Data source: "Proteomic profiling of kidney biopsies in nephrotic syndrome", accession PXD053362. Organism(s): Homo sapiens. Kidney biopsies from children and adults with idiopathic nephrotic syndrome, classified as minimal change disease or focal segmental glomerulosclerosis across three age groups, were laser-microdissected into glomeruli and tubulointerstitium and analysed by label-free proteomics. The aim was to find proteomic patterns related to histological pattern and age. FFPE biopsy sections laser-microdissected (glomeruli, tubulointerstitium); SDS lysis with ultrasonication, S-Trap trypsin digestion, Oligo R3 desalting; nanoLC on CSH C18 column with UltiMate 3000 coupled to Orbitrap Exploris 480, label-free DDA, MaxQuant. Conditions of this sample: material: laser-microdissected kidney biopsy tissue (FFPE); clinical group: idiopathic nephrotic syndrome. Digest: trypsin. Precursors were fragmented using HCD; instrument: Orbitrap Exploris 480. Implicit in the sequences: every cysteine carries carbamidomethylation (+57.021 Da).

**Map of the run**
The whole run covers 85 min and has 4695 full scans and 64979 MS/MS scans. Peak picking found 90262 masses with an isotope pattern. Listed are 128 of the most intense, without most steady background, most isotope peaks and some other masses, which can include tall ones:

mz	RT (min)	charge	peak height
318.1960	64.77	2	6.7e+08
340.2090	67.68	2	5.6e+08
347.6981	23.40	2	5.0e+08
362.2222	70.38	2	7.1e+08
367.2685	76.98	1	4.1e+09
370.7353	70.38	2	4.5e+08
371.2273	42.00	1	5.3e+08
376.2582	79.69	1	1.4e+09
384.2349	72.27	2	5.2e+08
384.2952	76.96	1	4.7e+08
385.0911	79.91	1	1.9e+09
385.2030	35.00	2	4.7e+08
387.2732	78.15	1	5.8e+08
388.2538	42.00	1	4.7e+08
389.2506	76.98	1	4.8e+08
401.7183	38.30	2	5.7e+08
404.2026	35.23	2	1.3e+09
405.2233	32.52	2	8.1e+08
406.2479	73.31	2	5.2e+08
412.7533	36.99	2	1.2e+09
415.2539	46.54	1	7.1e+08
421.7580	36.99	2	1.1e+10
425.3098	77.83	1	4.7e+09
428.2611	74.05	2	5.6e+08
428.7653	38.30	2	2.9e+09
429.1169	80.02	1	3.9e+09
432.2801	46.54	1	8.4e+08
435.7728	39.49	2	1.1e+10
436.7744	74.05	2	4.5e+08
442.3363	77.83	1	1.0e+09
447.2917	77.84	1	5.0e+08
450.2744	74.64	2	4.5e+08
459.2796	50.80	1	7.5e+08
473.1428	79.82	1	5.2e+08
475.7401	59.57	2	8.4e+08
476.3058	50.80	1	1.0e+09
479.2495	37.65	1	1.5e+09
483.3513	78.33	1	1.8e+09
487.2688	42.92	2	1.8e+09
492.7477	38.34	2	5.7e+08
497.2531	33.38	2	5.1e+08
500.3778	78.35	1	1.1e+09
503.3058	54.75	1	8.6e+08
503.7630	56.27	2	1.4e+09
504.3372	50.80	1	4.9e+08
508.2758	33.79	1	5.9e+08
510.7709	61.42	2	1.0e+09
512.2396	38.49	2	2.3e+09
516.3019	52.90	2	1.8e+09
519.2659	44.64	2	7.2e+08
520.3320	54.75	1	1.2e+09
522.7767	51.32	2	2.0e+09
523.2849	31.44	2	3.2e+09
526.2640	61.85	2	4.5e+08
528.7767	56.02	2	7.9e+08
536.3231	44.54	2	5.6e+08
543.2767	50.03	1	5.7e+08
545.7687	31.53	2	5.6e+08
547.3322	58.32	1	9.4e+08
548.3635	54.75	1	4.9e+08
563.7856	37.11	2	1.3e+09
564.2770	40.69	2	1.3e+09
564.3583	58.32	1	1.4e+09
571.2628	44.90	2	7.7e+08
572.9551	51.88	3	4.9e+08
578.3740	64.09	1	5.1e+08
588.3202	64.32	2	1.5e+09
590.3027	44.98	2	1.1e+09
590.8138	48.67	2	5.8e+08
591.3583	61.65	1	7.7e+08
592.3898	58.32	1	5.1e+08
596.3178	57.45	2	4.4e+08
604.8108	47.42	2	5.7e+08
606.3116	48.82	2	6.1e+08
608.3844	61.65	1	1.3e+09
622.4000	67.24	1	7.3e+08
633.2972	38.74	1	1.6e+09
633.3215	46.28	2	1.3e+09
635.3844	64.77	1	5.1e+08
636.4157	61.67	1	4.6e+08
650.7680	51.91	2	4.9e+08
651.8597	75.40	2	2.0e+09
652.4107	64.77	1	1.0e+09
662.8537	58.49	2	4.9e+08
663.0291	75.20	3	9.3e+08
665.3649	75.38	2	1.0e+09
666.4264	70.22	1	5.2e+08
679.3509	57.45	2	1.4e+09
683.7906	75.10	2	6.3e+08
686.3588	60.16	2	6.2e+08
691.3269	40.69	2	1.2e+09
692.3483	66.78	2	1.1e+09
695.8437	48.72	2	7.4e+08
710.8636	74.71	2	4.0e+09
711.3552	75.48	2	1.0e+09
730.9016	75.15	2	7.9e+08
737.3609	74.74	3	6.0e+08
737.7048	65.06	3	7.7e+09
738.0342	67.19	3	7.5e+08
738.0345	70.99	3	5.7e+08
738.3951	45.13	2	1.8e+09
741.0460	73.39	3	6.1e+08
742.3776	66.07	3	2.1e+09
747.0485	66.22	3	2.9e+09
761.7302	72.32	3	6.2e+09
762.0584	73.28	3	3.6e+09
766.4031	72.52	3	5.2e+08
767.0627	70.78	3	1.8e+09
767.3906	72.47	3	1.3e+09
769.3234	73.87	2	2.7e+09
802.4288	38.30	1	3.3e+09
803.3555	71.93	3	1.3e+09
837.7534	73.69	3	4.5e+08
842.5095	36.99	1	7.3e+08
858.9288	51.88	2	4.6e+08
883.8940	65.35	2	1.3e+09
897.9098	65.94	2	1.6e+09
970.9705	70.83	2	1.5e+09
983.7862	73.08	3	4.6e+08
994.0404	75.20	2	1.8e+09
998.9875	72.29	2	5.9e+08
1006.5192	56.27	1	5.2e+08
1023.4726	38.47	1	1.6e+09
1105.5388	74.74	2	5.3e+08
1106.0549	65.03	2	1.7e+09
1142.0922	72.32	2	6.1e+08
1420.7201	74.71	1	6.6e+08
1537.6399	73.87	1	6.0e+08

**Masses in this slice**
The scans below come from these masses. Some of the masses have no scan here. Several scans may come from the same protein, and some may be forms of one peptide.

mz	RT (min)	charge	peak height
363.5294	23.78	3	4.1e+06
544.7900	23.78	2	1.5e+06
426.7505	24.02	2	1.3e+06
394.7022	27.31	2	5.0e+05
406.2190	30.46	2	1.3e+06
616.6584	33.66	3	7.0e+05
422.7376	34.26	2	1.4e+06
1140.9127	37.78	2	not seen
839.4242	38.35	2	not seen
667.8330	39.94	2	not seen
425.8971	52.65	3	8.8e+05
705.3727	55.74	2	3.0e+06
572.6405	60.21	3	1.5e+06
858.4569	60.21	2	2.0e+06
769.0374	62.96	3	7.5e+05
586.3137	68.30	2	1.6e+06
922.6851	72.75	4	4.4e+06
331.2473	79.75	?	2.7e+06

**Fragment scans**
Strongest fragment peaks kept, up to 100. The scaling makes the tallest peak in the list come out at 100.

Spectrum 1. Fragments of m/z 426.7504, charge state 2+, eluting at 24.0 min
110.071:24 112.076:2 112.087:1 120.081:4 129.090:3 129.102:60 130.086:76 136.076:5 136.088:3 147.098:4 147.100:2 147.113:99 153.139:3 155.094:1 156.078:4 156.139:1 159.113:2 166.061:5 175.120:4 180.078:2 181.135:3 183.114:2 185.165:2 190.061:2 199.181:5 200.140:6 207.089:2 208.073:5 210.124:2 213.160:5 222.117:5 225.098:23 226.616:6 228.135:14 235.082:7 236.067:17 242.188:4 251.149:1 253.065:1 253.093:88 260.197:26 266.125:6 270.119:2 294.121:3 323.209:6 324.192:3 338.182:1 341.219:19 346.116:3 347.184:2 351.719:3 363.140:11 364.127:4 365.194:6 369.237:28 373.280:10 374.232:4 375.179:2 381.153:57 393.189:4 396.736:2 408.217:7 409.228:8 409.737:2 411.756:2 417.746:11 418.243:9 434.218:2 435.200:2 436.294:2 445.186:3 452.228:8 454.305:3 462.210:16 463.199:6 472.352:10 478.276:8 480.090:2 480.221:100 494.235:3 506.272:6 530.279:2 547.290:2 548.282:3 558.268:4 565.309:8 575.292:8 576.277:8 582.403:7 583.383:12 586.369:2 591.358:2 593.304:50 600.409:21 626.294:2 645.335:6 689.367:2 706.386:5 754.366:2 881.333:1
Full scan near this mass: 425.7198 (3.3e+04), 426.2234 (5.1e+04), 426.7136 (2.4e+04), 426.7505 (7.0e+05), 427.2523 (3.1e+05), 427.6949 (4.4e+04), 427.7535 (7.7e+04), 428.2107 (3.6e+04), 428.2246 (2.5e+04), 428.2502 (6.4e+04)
Potential peptides:
1. DHQVLIK, very high
What each peak is: b4 = 480.221, y1 = 147.113, b2 = 253.093, y1-NH3 = 130.086, y1-H2O = 129.102, b3 = 381.153, b5 = 593.304, y6(2+) = 369.237, y2 = 260.197, imm(H) = 110.071, a2 = 225.098, y5 = 600.409, internal-QVL = 341.219, b4-H2O = 462.210, internal-QV = 228.135, y5-NH3 = 583.383, b3-H2O = 363.140, precursor-H2O(2+) = 417.746, y3 = 373.280, y4 = 472.352, internal-HQVL = 478.276, b5-NH3 = 576.277, a5 = 565.309, b5-H2O = 575.292, a4 = 452.228, b2-H2O = 235.082, internal-QV-CO = 200.140, internal-HQ = 266.125, internal-HQV = 365.194, internal-VL = 213.160, b6 = 706.386, b3-NH3 = 364.127, y2-H2O = 242.188, internal-QVLI = 454.305, internal-VL-CO = 185.165, b6-NH3 = 689.367

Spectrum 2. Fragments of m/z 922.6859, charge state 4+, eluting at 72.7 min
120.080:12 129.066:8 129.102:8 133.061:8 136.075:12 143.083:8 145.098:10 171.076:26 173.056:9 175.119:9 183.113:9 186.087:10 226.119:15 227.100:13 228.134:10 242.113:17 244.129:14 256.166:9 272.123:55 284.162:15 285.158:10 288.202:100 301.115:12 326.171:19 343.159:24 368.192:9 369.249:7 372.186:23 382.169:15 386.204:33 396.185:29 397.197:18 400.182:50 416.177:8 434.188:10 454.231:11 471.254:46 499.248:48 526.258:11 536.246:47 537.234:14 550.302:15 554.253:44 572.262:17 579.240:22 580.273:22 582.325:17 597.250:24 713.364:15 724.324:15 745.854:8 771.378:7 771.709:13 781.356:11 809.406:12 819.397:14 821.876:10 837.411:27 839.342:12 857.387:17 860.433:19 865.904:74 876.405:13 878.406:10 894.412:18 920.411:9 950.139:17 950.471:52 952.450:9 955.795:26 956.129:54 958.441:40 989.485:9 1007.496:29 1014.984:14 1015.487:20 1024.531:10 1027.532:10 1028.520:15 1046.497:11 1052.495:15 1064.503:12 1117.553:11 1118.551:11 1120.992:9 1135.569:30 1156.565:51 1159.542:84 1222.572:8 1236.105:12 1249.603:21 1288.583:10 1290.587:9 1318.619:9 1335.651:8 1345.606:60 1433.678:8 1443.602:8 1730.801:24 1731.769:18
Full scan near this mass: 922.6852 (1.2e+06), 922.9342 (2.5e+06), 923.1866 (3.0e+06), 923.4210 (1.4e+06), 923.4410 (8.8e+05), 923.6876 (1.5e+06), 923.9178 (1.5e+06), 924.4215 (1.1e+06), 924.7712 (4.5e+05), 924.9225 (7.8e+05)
Potential peptides: no confident match

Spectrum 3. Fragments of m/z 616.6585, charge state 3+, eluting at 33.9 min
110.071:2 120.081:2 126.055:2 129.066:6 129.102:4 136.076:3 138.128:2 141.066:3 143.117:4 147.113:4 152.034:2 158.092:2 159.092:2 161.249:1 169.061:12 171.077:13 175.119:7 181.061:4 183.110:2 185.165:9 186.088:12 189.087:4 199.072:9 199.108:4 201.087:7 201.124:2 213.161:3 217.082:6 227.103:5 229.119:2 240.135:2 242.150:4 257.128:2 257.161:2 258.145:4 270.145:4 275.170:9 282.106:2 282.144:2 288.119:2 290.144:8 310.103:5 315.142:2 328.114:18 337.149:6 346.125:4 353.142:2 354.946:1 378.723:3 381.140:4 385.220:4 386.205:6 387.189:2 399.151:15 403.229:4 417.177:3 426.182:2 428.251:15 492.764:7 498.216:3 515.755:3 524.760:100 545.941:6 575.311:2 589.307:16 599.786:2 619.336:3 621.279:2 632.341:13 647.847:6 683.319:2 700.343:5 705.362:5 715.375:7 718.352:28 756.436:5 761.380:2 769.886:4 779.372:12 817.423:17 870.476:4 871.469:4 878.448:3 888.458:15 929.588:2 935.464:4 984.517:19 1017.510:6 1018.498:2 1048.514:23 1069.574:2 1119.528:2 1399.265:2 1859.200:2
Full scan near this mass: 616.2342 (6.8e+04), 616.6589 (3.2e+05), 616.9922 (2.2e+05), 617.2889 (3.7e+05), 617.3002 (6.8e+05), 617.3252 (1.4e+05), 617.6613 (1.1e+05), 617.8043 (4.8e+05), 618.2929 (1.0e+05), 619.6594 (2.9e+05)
Potential peptides:
1. VIPEDGPAAQNPENVK(+14.02)R, very low
2. VIPEDGPAAQNPE(+14.02)NVKR, very low
The site of the modification is ambiguous.
What each peak is, taking the likeliest candidate: a2 = 185.165, y1 = 175.119, y12(2+) = 647.847, y15(3+) = 545.941, y6 = 756.436, y13(2+) = 705.362, y14(2+) = 769.886, y7 = 870.476, y6(2+) = 378.723, y11(2+) = 619.336, b2 = 213.161, y4-NH3(2+) = 257.161, b8-H2O = 761.380, y9 = 1069.574, y1-NH3 = 158.092

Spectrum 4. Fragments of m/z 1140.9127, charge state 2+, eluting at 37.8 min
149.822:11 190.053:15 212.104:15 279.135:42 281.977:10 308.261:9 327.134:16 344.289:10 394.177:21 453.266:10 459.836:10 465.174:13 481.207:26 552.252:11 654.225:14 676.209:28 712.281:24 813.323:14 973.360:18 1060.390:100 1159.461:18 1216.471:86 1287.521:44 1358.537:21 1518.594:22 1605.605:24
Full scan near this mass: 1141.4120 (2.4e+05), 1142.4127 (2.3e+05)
Potential peptides:
1. (+42.01)-M(+15.99)DPNCSCAAGVSCTCASSCK, very high
What each peak is: y9 = 1060.390, y11 = 1216.471, y12 = 1287.521, b5 = 676.209, y4 = 481.207, y15 = 1605.605, y6 = 712.281, y14 = 1518.594, y13 = 1358.537, y3 = 394.177, y8 = 973.360, y10 = 1159.461, internal-DPN = 327.134, internal-PN = 212.104, b1 = 190.053, y7 = 813.323, y5 = 552.252

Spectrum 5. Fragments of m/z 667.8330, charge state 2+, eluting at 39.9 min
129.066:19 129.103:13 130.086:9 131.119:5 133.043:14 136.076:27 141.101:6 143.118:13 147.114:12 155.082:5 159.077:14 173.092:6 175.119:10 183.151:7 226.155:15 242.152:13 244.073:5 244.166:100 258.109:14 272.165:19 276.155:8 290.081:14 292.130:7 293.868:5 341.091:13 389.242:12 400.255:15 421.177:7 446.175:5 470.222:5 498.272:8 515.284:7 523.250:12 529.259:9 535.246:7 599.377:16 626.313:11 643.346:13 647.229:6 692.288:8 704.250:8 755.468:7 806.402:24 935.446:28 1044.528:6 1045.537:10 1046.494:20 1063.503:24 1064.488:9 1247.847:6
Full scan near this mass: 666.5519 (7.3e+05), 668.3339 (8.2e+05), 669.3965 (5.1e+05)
Potential peptides:
1. TGIQEYQDGVPK, very high
What each peak is: y2 = 244.166, y8 = 935.446, imm(Y) = 136.076, y9 = 1063.503, y7 = 806.402, y9-NH3 = 1046.494, b3 = 272.165, y4 = 400.255, y2-H2O = 226.155, b2 = 159.077, internal-QE = 258.109, y1-H2O = 129.103, y6 = 643.346, internal-IQ = 242.152, y1 = 147.114, y9-H2O(2+) = 523.250, y6-NH3 = 626.313, y1-NH3 = 130.086, b5 = 529.259, internal-YQ = 292.130, y5 = 515.284

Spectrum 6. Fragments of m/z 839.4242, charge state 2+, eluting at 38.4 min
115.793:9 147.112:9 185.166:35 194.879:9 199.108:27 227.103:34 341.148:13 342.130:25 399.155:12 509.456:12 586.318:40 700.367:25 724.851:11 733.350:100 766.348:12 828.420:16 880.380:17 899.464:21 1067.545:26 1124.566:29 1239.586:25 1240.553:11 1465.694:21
Potential peptides:
1. VIPEDGPAAQNPENVK, very high
What each peak is: y14(2+) = 733.350, y5 = 586.318, a2 = 185.166, internal-PE = 227.103, y11 = 1124.566, internal-PE-CO = 199.108, y10 = 1067.545, internal-PED = 342.130, y6 = 700.367, y12 = 1239.586, y14 = 1465.694, y8 = 899.464, y7 = 828.420, y1 = 147.112

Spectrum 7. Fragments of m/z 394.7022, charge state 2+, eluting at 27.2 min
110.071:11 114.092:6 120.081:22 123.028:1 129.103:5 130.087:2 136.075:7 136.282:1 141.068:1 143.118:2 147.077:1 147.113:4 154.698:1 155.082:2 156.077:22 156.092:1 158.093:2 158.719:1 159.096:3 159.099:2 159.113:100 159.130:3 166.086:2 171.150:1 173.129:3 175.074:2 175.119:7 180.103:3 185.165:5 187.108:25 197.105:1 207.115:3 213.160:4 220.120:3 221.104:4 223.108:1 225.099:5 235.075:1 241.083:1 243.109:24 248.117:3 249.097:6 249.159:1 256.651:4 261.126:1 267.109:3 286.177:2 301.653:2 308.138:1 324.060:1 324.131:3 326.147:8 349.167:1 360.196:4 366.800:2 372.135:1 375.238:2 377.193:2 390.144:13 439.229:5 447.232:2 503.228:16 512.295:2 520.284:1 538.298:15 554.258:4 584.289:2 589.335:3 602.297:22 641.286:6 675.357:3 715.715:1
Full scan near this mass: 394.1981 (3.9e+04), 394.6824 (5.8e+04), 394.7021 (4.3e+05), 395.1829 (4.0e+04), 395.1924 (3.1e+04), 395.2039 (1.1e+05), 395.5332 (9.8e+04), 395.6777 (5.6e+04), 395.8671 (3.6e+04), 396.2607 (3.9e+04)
Potential peptides:
1. SVVLM(+15.99)SH, very high
What each peak is: a2 = 159.113, b2 = 187.108, y2 = 243.109, y5 = 602.297, y1 = 156.077, y4 = 503.228, y5-CH4SO = 538.298, y3 = 390.144, imm(H) = 110.071, y3-CH4SO = 326.147, y2-H2O = 225.099, y4-CH4SO = 439.229, internal-VL-CO = 185.165, internal-VL = 213.160, internal-VLM(+15.99) = 360.196, b3 = 286.177, y5-H2O = 584.289, y5(2+) = 301.653, y3-H2O = 372.135, internal-LM(+15.99) = 261.126, internal-M(+15.99)S = 235.075

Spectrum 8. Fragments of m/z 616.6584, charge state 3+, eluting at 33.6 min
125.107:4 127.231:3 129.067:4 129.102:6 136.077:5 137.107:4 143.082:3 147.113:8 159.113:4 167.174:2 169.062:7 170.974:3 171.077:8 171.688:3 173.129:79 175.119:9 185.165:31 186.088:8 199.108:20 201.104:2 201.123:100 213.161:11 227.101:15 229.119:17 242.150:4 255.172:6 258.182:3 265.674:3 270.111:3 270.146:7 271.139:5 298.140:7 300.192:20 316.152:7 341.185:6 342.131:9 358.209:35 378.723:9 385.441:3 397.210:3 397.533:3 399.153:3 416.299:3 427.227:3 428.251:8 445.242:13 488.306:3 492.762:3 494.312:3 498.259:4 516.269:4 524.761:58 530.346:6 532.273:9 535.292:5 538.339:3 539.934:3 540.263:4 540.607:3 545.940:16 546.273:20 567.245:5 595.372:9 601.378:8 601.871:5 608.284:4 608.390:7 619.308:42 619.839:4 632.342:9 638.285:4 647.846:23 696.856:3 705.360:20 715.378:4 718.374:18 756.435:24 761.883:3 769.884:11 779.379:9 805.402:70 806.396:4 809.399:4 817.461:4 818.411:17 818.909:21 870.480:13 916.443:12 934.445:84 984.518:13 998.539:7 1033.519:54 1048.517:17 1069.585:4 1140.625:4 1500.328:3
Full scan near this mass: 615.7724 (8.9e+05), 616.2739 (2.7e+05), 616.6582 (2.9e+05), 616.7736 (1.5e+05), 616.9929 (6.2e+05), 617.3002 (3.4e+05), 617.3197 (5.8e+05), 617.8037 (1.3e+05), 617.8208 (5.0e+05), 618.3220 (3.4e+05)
Relative to scan 6, this peptide measures about 170.12 Da heavier. Moved by the same mass, divided by the ion's charge: that scan's y5 to 756.435 (y6 here), y6 to 870.480 (y7 here), y7 to 998.539 (y8 here), y8 to 1069.585 (y9 here), y14(2+) to 818.411 (y15(2+) here).
Potential peptides:
1. VIPEDGPAAQNPENVK(+14.02)R, high
What each peak is: a2 = 185.165, y6 = 756.435, y12(2+) = 647.846, y15(2+) 13C = 818.909, y13(2+) = 705.360, y15(3+) 13C = 546.273, y15(2+) = 818.411, y15(3+) = 545.940, y7 = 870.480, y14(2+) = 769.884, b2 = 213.161, y6(2+) = 378.723, y1 = 175.119, y8 = 998.539, y4 = 530.346, y9(2+) = 535.292, y9 = 1069.585, y15-H2O(2+) = 809.399, y10 = 1140.625, y13-NH3(2+) = 696.856, y4(2+) = 265.674, y7-NH3(2+) = 427.227, y3 = 416.299

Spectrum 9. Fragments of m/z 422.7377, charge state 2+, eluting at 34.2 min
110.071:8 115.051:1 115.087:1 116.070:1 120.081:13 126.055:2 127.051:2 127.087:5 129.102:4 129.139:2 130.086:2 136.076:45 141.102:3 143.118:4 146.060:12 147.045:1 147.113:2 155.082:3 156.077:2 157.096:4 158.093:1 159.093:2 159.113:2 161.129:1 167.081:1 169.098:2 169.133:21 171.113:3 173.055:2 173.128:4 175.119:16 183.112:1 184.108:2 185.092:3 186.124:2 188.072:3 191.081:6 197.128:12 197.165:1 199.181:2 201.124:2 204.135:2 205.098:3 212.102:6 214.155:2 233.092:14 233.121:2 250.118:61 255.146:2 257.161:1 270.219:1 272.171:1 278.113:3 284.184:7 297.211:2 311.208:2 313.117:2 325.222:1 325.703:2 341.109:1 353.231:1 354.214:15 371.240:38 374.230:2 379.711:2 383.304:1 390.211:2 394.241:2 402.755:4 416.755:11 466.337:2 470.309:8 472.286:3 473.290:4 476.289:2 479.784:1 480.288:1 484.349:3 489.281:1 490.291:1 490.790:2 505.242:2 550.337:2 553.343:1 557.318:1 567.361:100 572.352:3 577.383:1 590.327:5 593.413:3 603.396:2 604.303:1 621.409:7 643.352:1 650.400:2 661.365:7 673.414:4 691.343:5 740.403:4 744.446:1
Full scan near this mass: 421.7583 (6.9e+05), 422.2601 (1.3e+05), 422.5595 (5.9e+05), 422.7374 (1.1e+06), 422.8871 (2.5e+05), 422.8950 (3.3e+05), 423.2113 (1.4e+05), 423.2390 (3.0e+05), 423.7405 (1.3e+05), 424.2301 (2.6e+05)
Potential peptides:
1. NYPVPVR, high
What each peak is: y5 = 567.361, a2 = 250.118, imm(Y) = 136.076, y3 = 371.240, internal-PV-CO = 169.133, y1 = 175.119, y3-NH3 = 354.214, internal-PV = 197.128, y4 = 470.309, y5(2+) = 284.184, b2 = 278.113, y5-NH3 = 550.337, y1-NH3 = 158.093, y3-H2O = 353.231, y2-NH3 = 257.161

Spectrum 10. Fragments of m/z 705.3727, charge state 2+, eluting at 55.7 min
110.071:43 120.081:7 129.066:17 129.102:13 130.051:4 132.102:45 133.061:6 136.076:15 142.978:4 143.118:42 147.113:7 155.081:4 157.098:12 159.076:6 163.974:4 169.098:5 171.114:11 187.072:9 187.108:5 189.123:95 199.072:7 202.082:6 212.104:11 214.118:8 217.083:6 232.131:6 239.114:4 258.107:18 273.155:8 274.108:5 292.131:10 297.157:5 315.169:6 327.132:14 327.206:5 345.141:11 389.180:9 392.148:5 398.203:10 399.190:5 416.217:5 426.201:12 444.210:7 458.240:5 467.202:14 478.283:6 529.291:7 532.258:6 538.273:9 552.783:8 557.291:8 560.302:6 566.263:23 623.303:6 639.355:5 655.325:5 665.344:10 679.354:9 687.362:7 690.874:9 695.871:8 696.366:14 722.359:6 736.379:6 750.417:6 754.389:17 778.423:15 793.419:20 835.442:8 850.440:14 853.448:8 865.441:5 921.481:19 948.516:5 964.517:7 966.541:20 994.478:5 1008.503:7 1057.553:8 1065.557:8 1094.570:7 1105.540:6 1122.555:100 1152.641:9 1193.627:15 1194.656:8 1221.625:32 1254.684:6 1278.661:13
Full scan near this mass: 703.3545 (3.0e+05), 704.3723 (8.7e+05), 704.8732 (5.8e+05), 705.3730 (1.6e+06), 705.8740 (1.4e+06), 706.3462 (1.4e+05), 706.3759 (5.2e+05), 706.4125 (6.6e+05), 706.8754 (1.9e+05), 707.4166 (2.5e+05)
Potential peptides:
1. AGESVLVHGASGGVGL, very high
What each peak is: b13 = 1122.555, y2 = 189.123, y1 = 132.102, imm(H) = 110.071, b14 = 1221.625, b8 = 793.419, y11 = 966.541, b10 = 921.481, b3 = 258.107, b2 = 129.066, y9 = 754.389, a14 = 1193.627, b4-H2O = 327.132, precursor-H2O(2+) = 696.366, b9 = 850.440, b15 = 1278.661, internal-GV-CO = 129.102, b5-H2O = 426.201, internal-GV = 157.098, b4 = 345.141, y2-H2O = 171.114, internal-GE = 187.072, y13 = 1152.641, b6 = 557.291, b13-H2O(2+) = 552.783, y10 = 853.448, y10-H2O = 835.442, internal-GGV = 214.118, b5 = 444.210, b11 = 1008.503, internal-ES-H2O = 199.072, internal-SGG = 202.082, y9-H2O = 736.379, internal-ES = 217.083, y7 = 560.302, internal-AS = 159.076, a5 = 416.217, internal-SV-H2O = 169.098, internal-SV = 187.108, y11-H2O = 948.516, y4-H2O = 327.206

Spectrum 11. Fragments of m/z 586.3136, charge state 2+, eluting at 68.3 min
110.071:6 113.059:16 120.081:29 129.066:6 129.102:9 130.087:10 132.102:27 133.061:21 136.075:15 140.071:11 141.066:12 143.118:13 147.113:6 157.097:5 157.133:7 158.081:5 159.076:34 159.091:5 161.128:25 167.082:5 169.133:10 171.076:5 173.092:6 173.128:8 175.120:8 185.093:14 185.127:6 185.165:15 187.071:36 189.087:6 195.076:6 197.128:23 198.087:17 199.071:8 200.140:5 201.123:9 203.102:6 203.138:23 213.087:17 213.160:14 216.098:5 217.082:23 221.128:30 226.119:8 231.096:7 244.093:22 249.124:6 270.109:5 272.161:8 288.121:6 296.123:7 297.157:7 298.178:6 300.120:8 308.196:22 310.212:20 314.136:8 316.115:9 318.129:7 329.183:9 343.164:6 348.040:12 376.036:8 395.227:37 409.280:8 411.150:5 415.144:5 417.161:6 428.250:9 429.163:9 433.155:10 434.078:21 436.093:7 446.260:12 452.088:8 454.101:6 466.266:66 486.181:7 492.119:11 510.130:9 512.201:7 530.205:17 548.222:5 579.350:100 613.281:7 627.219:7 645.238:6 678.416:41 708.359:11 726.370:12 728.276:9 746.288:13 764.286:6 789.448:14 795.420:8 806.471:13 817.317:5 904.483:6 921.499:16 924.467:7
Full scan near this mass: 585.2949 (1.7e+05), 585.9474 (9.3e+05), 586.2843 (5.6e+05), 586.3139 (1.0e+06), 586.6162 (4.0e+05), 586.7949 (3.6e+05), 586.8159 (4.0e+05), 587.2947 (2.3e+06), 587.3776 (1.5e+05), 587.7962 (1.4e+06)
Potential peptides:
1. GEETPVIVGSAL, very high
What each peak is: b2 = 187.071, a2 = 159.076, y1 = 132.102, y2 = 203.138, y5 = 446.260, b7 = 726.370, b7-H2O = 708.359, y4-H2O = 329.183, b3 = 316.115, y5-H2O = 428.250, y3-H2O = 272.161, b6 = 613.281, b4 = 417.161, y2-H2O = 185.127, a3 = 288.121

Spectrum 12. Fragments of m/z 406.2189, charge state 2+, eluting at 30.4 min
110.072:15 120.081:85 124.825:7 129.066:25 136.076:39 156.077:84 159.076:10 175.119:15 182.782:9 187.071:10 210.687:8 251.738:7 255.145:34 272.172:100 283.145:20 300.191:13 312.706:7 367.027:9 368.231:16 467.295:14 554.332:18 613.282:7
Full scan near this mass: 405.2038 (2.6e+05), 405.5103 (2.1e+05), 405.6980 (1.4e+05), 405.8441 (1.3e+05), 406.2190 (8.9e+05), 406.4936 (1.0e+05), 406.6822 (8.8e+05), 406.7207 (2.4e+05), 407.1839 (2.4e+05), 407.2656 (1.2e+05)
Against scan 10, the neutral mass is about 598.31 Da lighter. Shared peaks include that scan's b2. Moved by the same mass: scan 10's y9 to 156.077 (y1 here), y10 to 255.145 (y2 here), y11 to 368.231 (y3 here), y13 to 554.332 (y5 here).
Potential peptides:
1. AGESVLVH, very high
What each peak is: y1 = 156.077, y2 = 255.145, b2 = 129.066, y5 = 554.332, y3 = 368.231, imm(H) = 110.072, y4 = 467.295, internal-SVL = 300.191

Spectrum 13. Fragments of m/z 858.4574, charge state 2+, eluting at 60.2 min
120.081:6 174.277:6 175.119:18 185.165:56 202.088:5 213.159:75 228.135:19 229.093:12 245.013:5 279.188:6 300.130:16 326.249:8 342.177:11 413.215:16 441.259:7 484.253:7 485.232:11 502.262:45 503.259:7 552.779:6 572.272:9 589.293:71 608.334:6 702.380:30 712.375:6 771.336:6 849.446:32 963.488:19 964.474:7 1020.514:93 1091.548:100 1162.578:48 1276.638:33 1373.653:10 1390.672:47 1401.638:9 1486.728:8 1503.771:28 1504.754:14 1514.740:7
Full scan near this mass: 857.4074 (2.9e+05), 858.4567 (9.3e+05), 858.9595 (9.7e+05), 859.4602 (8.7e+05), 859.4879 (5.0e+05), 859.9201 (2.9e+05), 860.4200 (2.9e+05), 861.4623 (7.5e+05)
Potential peptides:
1. IVINNAAGNFISPTER, very high
What each peak is: y10 = 1091.548, y9 = 1020.514, b2 = 213.159, y5 = 589.293, a2 = 185.165, y11 = 1162.578, y13 = 1390.672, y4 = 502.262, y12 = 1276.638, y7 = 849.446, y6 = 702.380, y14 = 1503.771, internal-IN = 228.135, y8 = 963.488, y1 = 175.119, internal-NNA = 300.130, internal-INNA = 413.215, internal-NN = 229.093, internal-INN = 342.177, y4-NH3 = 485.232, y13-NH3 = 1373.653, y5-NH3 = 572.272, b3 = 326.249, y14-NH3 = 1486.728, y4-H2O = 484.253, imm(F) = 120.081, b6-NH3 = 608.334

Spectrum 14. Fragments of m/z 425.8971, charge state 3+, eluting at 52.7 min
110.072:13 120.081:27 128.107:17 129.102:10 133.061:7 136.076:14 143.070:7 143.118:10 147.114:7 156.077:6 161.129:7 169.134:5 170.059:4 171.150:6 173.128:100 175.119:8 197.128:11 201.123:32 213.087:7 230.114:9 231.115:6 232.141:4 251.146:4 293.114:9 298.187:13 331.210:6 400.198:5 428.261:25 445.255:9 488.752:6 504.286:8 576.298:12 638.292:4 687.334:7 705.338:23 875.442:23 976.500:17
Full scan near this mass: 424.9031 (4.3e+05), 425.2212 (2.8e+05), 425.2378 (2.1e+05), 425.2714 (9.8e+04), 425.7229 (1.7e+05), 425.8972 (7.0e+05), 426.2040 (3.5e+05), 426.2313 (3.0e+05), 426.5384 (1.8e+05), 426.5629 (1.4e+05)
Potential peptides: unknown

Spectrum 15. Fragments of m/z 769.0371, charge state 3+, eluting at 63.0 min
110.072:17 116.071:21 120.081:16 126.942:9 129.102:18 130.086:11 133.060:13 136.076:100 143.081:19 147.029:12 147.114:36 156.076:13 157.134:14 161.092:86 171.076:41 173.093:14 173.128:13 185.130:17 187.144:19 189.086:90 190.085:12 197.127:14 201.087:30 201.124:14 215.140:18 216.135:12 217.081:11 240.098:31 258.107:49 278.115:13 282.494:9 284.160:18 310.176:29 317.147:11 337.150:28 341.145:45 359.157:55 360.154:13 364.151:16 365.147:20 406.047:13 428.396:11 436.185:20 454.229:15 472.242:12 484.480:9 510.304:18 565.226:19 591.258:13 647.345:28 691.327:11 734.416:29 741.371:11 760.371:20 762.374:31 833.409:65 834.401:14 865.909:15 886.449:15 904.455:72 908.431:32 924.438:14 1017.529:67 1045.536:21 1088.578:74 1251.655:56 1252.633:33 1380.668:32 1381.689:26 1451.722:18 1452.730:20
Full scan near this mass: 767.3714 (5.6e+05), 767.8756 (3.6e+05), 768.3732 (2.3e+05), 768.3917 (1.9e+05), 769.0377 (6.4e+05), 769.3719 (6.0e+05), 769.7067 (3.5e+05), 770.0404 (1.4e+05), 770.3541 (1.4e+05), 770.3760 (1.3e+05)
Potential peptides:
1. TSSTISGGYAEYALAADHTVYK, very high
What each peak is: imm(Y) = 136.076, b2 = 189.086, a2 = 161.092, y10 = 1088.578, y8 = 904.455, y9 = 1017.529, y7 = 833.409, y11 = 1251.655, b4-H2O = 359.157, b3-H2O = 258.107, b2-H2O = 171.076, y1 = 147.114, y12 = 1380.668, y17(2+) = 908.431, y6 = 762.374, internal-AE = 201.087, y2 = 310.176, y5 = 647.345, internal-SGGY = 365.147, y13 13C = 1452.730, internal-TI-CO = 187.144, internal-AA = 143.081, y13 = 1451.722, internal-TI = 215.140, y1-H2O = 129.102, imm(H) = 110.072, internal-AL = 185.130, internal-YAE = 364.151, y8-H2O = 886.449, internal-AE-CO = 173.093, internal-AL-CO = 157.134, internal-TI-H2O = 197.127, internal-IS = 201.124, internal-GGY = 278.115, internal-IS-CO = 173.128, b5-H2O = 472.242, b8 = 691.327, y1-NH3 = 130.086

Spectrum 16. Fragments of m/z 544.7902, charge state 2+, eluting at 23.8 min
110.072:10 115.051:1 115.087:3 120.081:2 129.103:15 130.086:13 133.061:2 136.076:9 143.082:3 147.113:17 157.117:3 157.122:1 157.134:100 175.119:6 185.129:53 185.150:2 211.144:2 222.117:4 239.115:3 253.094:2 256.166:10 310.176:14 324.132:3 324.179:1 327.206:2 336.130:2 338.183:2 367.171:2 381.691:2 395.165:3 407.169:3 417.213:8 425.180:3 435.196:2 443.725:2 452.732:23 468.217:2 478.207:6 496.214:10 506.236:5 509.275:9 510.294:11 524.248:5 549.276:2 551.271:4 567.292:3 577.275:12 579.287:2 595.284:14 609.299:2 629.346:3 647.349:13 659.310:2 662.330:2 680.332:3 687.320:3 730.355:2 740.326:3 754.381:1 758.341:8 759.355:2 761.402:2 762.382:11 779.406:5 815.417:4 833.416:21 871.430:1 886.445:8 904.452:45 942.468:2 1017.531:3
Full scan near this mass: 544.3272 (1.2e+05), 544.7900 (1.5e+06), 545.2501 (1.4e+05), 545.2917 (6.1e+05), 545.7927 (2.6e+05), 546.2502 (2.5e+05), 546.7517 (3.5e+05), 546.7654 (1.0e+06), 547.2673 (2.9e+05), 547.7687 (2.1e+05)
Compared with scan 15, this peptide measures about 1216.52 Da lighter. Shared peaks include scan 15's y1, y2, y5, y6, y7, y8 and y9.
Potential peptides:
1. ALAADHTVYK, very high
What each peak is: a2 = 157.134, b2 = 185.129, y8 = 904.452, y8(2+) = 452.732, y7 = 833.416, y1 = 147.113, y1-H2O = 129.103, y2 = 310.176, y1-NH3 = 130.086, y5 = 647.349, y6 = 762.382, y4 = 510.294, b3 = 256.166, imm(H) = 110.072, y9(2+) = 509.275, imm(Y) = 136.076, y8-H2O = 886.445, y7(2+) = 417.213, b8 = 779.406, y7-H2O = 815.417, internal-AA-CO = 115.087, internal-AADH = 395.165, internal-HT = 239.115, b7 = 680.332, y5-H2O = 629.346, internal-ADHT = 425.180, internal-ADH = 324.132, y9 = 1017.531, internal-AA = 143.082, internal-HTV = 338.183, b8-H2O = 761.402, b9 = 942.468, b7-H2O = 662.330, b6 = 579.287, y6(2+) = 381.691, y8-H2O(2+) = 443.725, internal-DH = 253.094, b4 = 327.206, y5(2+) = 324.179

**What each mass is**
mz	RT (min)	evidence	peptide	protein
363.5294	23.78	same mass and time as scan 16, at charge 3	ALAADHTVYK	CRYZ
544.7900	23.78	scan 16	ALAADHTVYK	CRYZ
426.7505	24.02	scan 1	DHQVLIK	CRYZ
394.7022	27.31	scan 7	SVVLM(+15.99)SH	PGK1
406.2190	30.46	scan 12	AGESVLVH	CRYZ
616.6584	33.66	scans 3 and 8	VIPEDGPAAQNPENVK(+14.02)R	OGDH
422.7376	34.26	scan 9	NYPVPVR	NDUFA3
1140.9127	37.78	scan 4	(+42.01)-M(+15.99)DPNCSCAAGVSCTCASSCK	a variant or close relative of MT2A
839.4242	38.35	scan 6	VIPEDGPAAQNPENVK	OGDH
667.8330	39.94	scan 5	TGIQEYQDGVPK	CPQ
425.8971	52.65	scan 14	unknown	-
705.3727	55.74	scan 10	AGESVLVHGASGGVGL	CRYZ
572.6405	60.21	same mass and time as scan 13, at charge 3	IVINNAAGNFISPTER	DECR1
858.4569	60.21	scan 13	IVINNAAGNFISPTER	DECR1
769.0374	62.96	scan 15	TSSTISGGYAEYALAADHTVYK	CRYZ
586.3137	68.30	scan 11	GEETPVIVGSAL	TUFM
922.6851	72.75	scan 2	unknown	-
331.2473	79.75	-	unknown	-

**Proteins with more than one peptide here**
- Scans 1, 10, 12, 15 and 16: 5 peptides of Quinone oxidoreductase (CRYZ, Q08257). These scans cover residues 35-41, 95-116 and 148-163 of its 329 residues.
- Scans 6 and 8: 2 peptides of 2-oxoglutarate dehydrogenase complex component E1 (OGDH, Q02218). These scans cover residues 884-900 of its 1023 residues. Scan 3 may belong here too.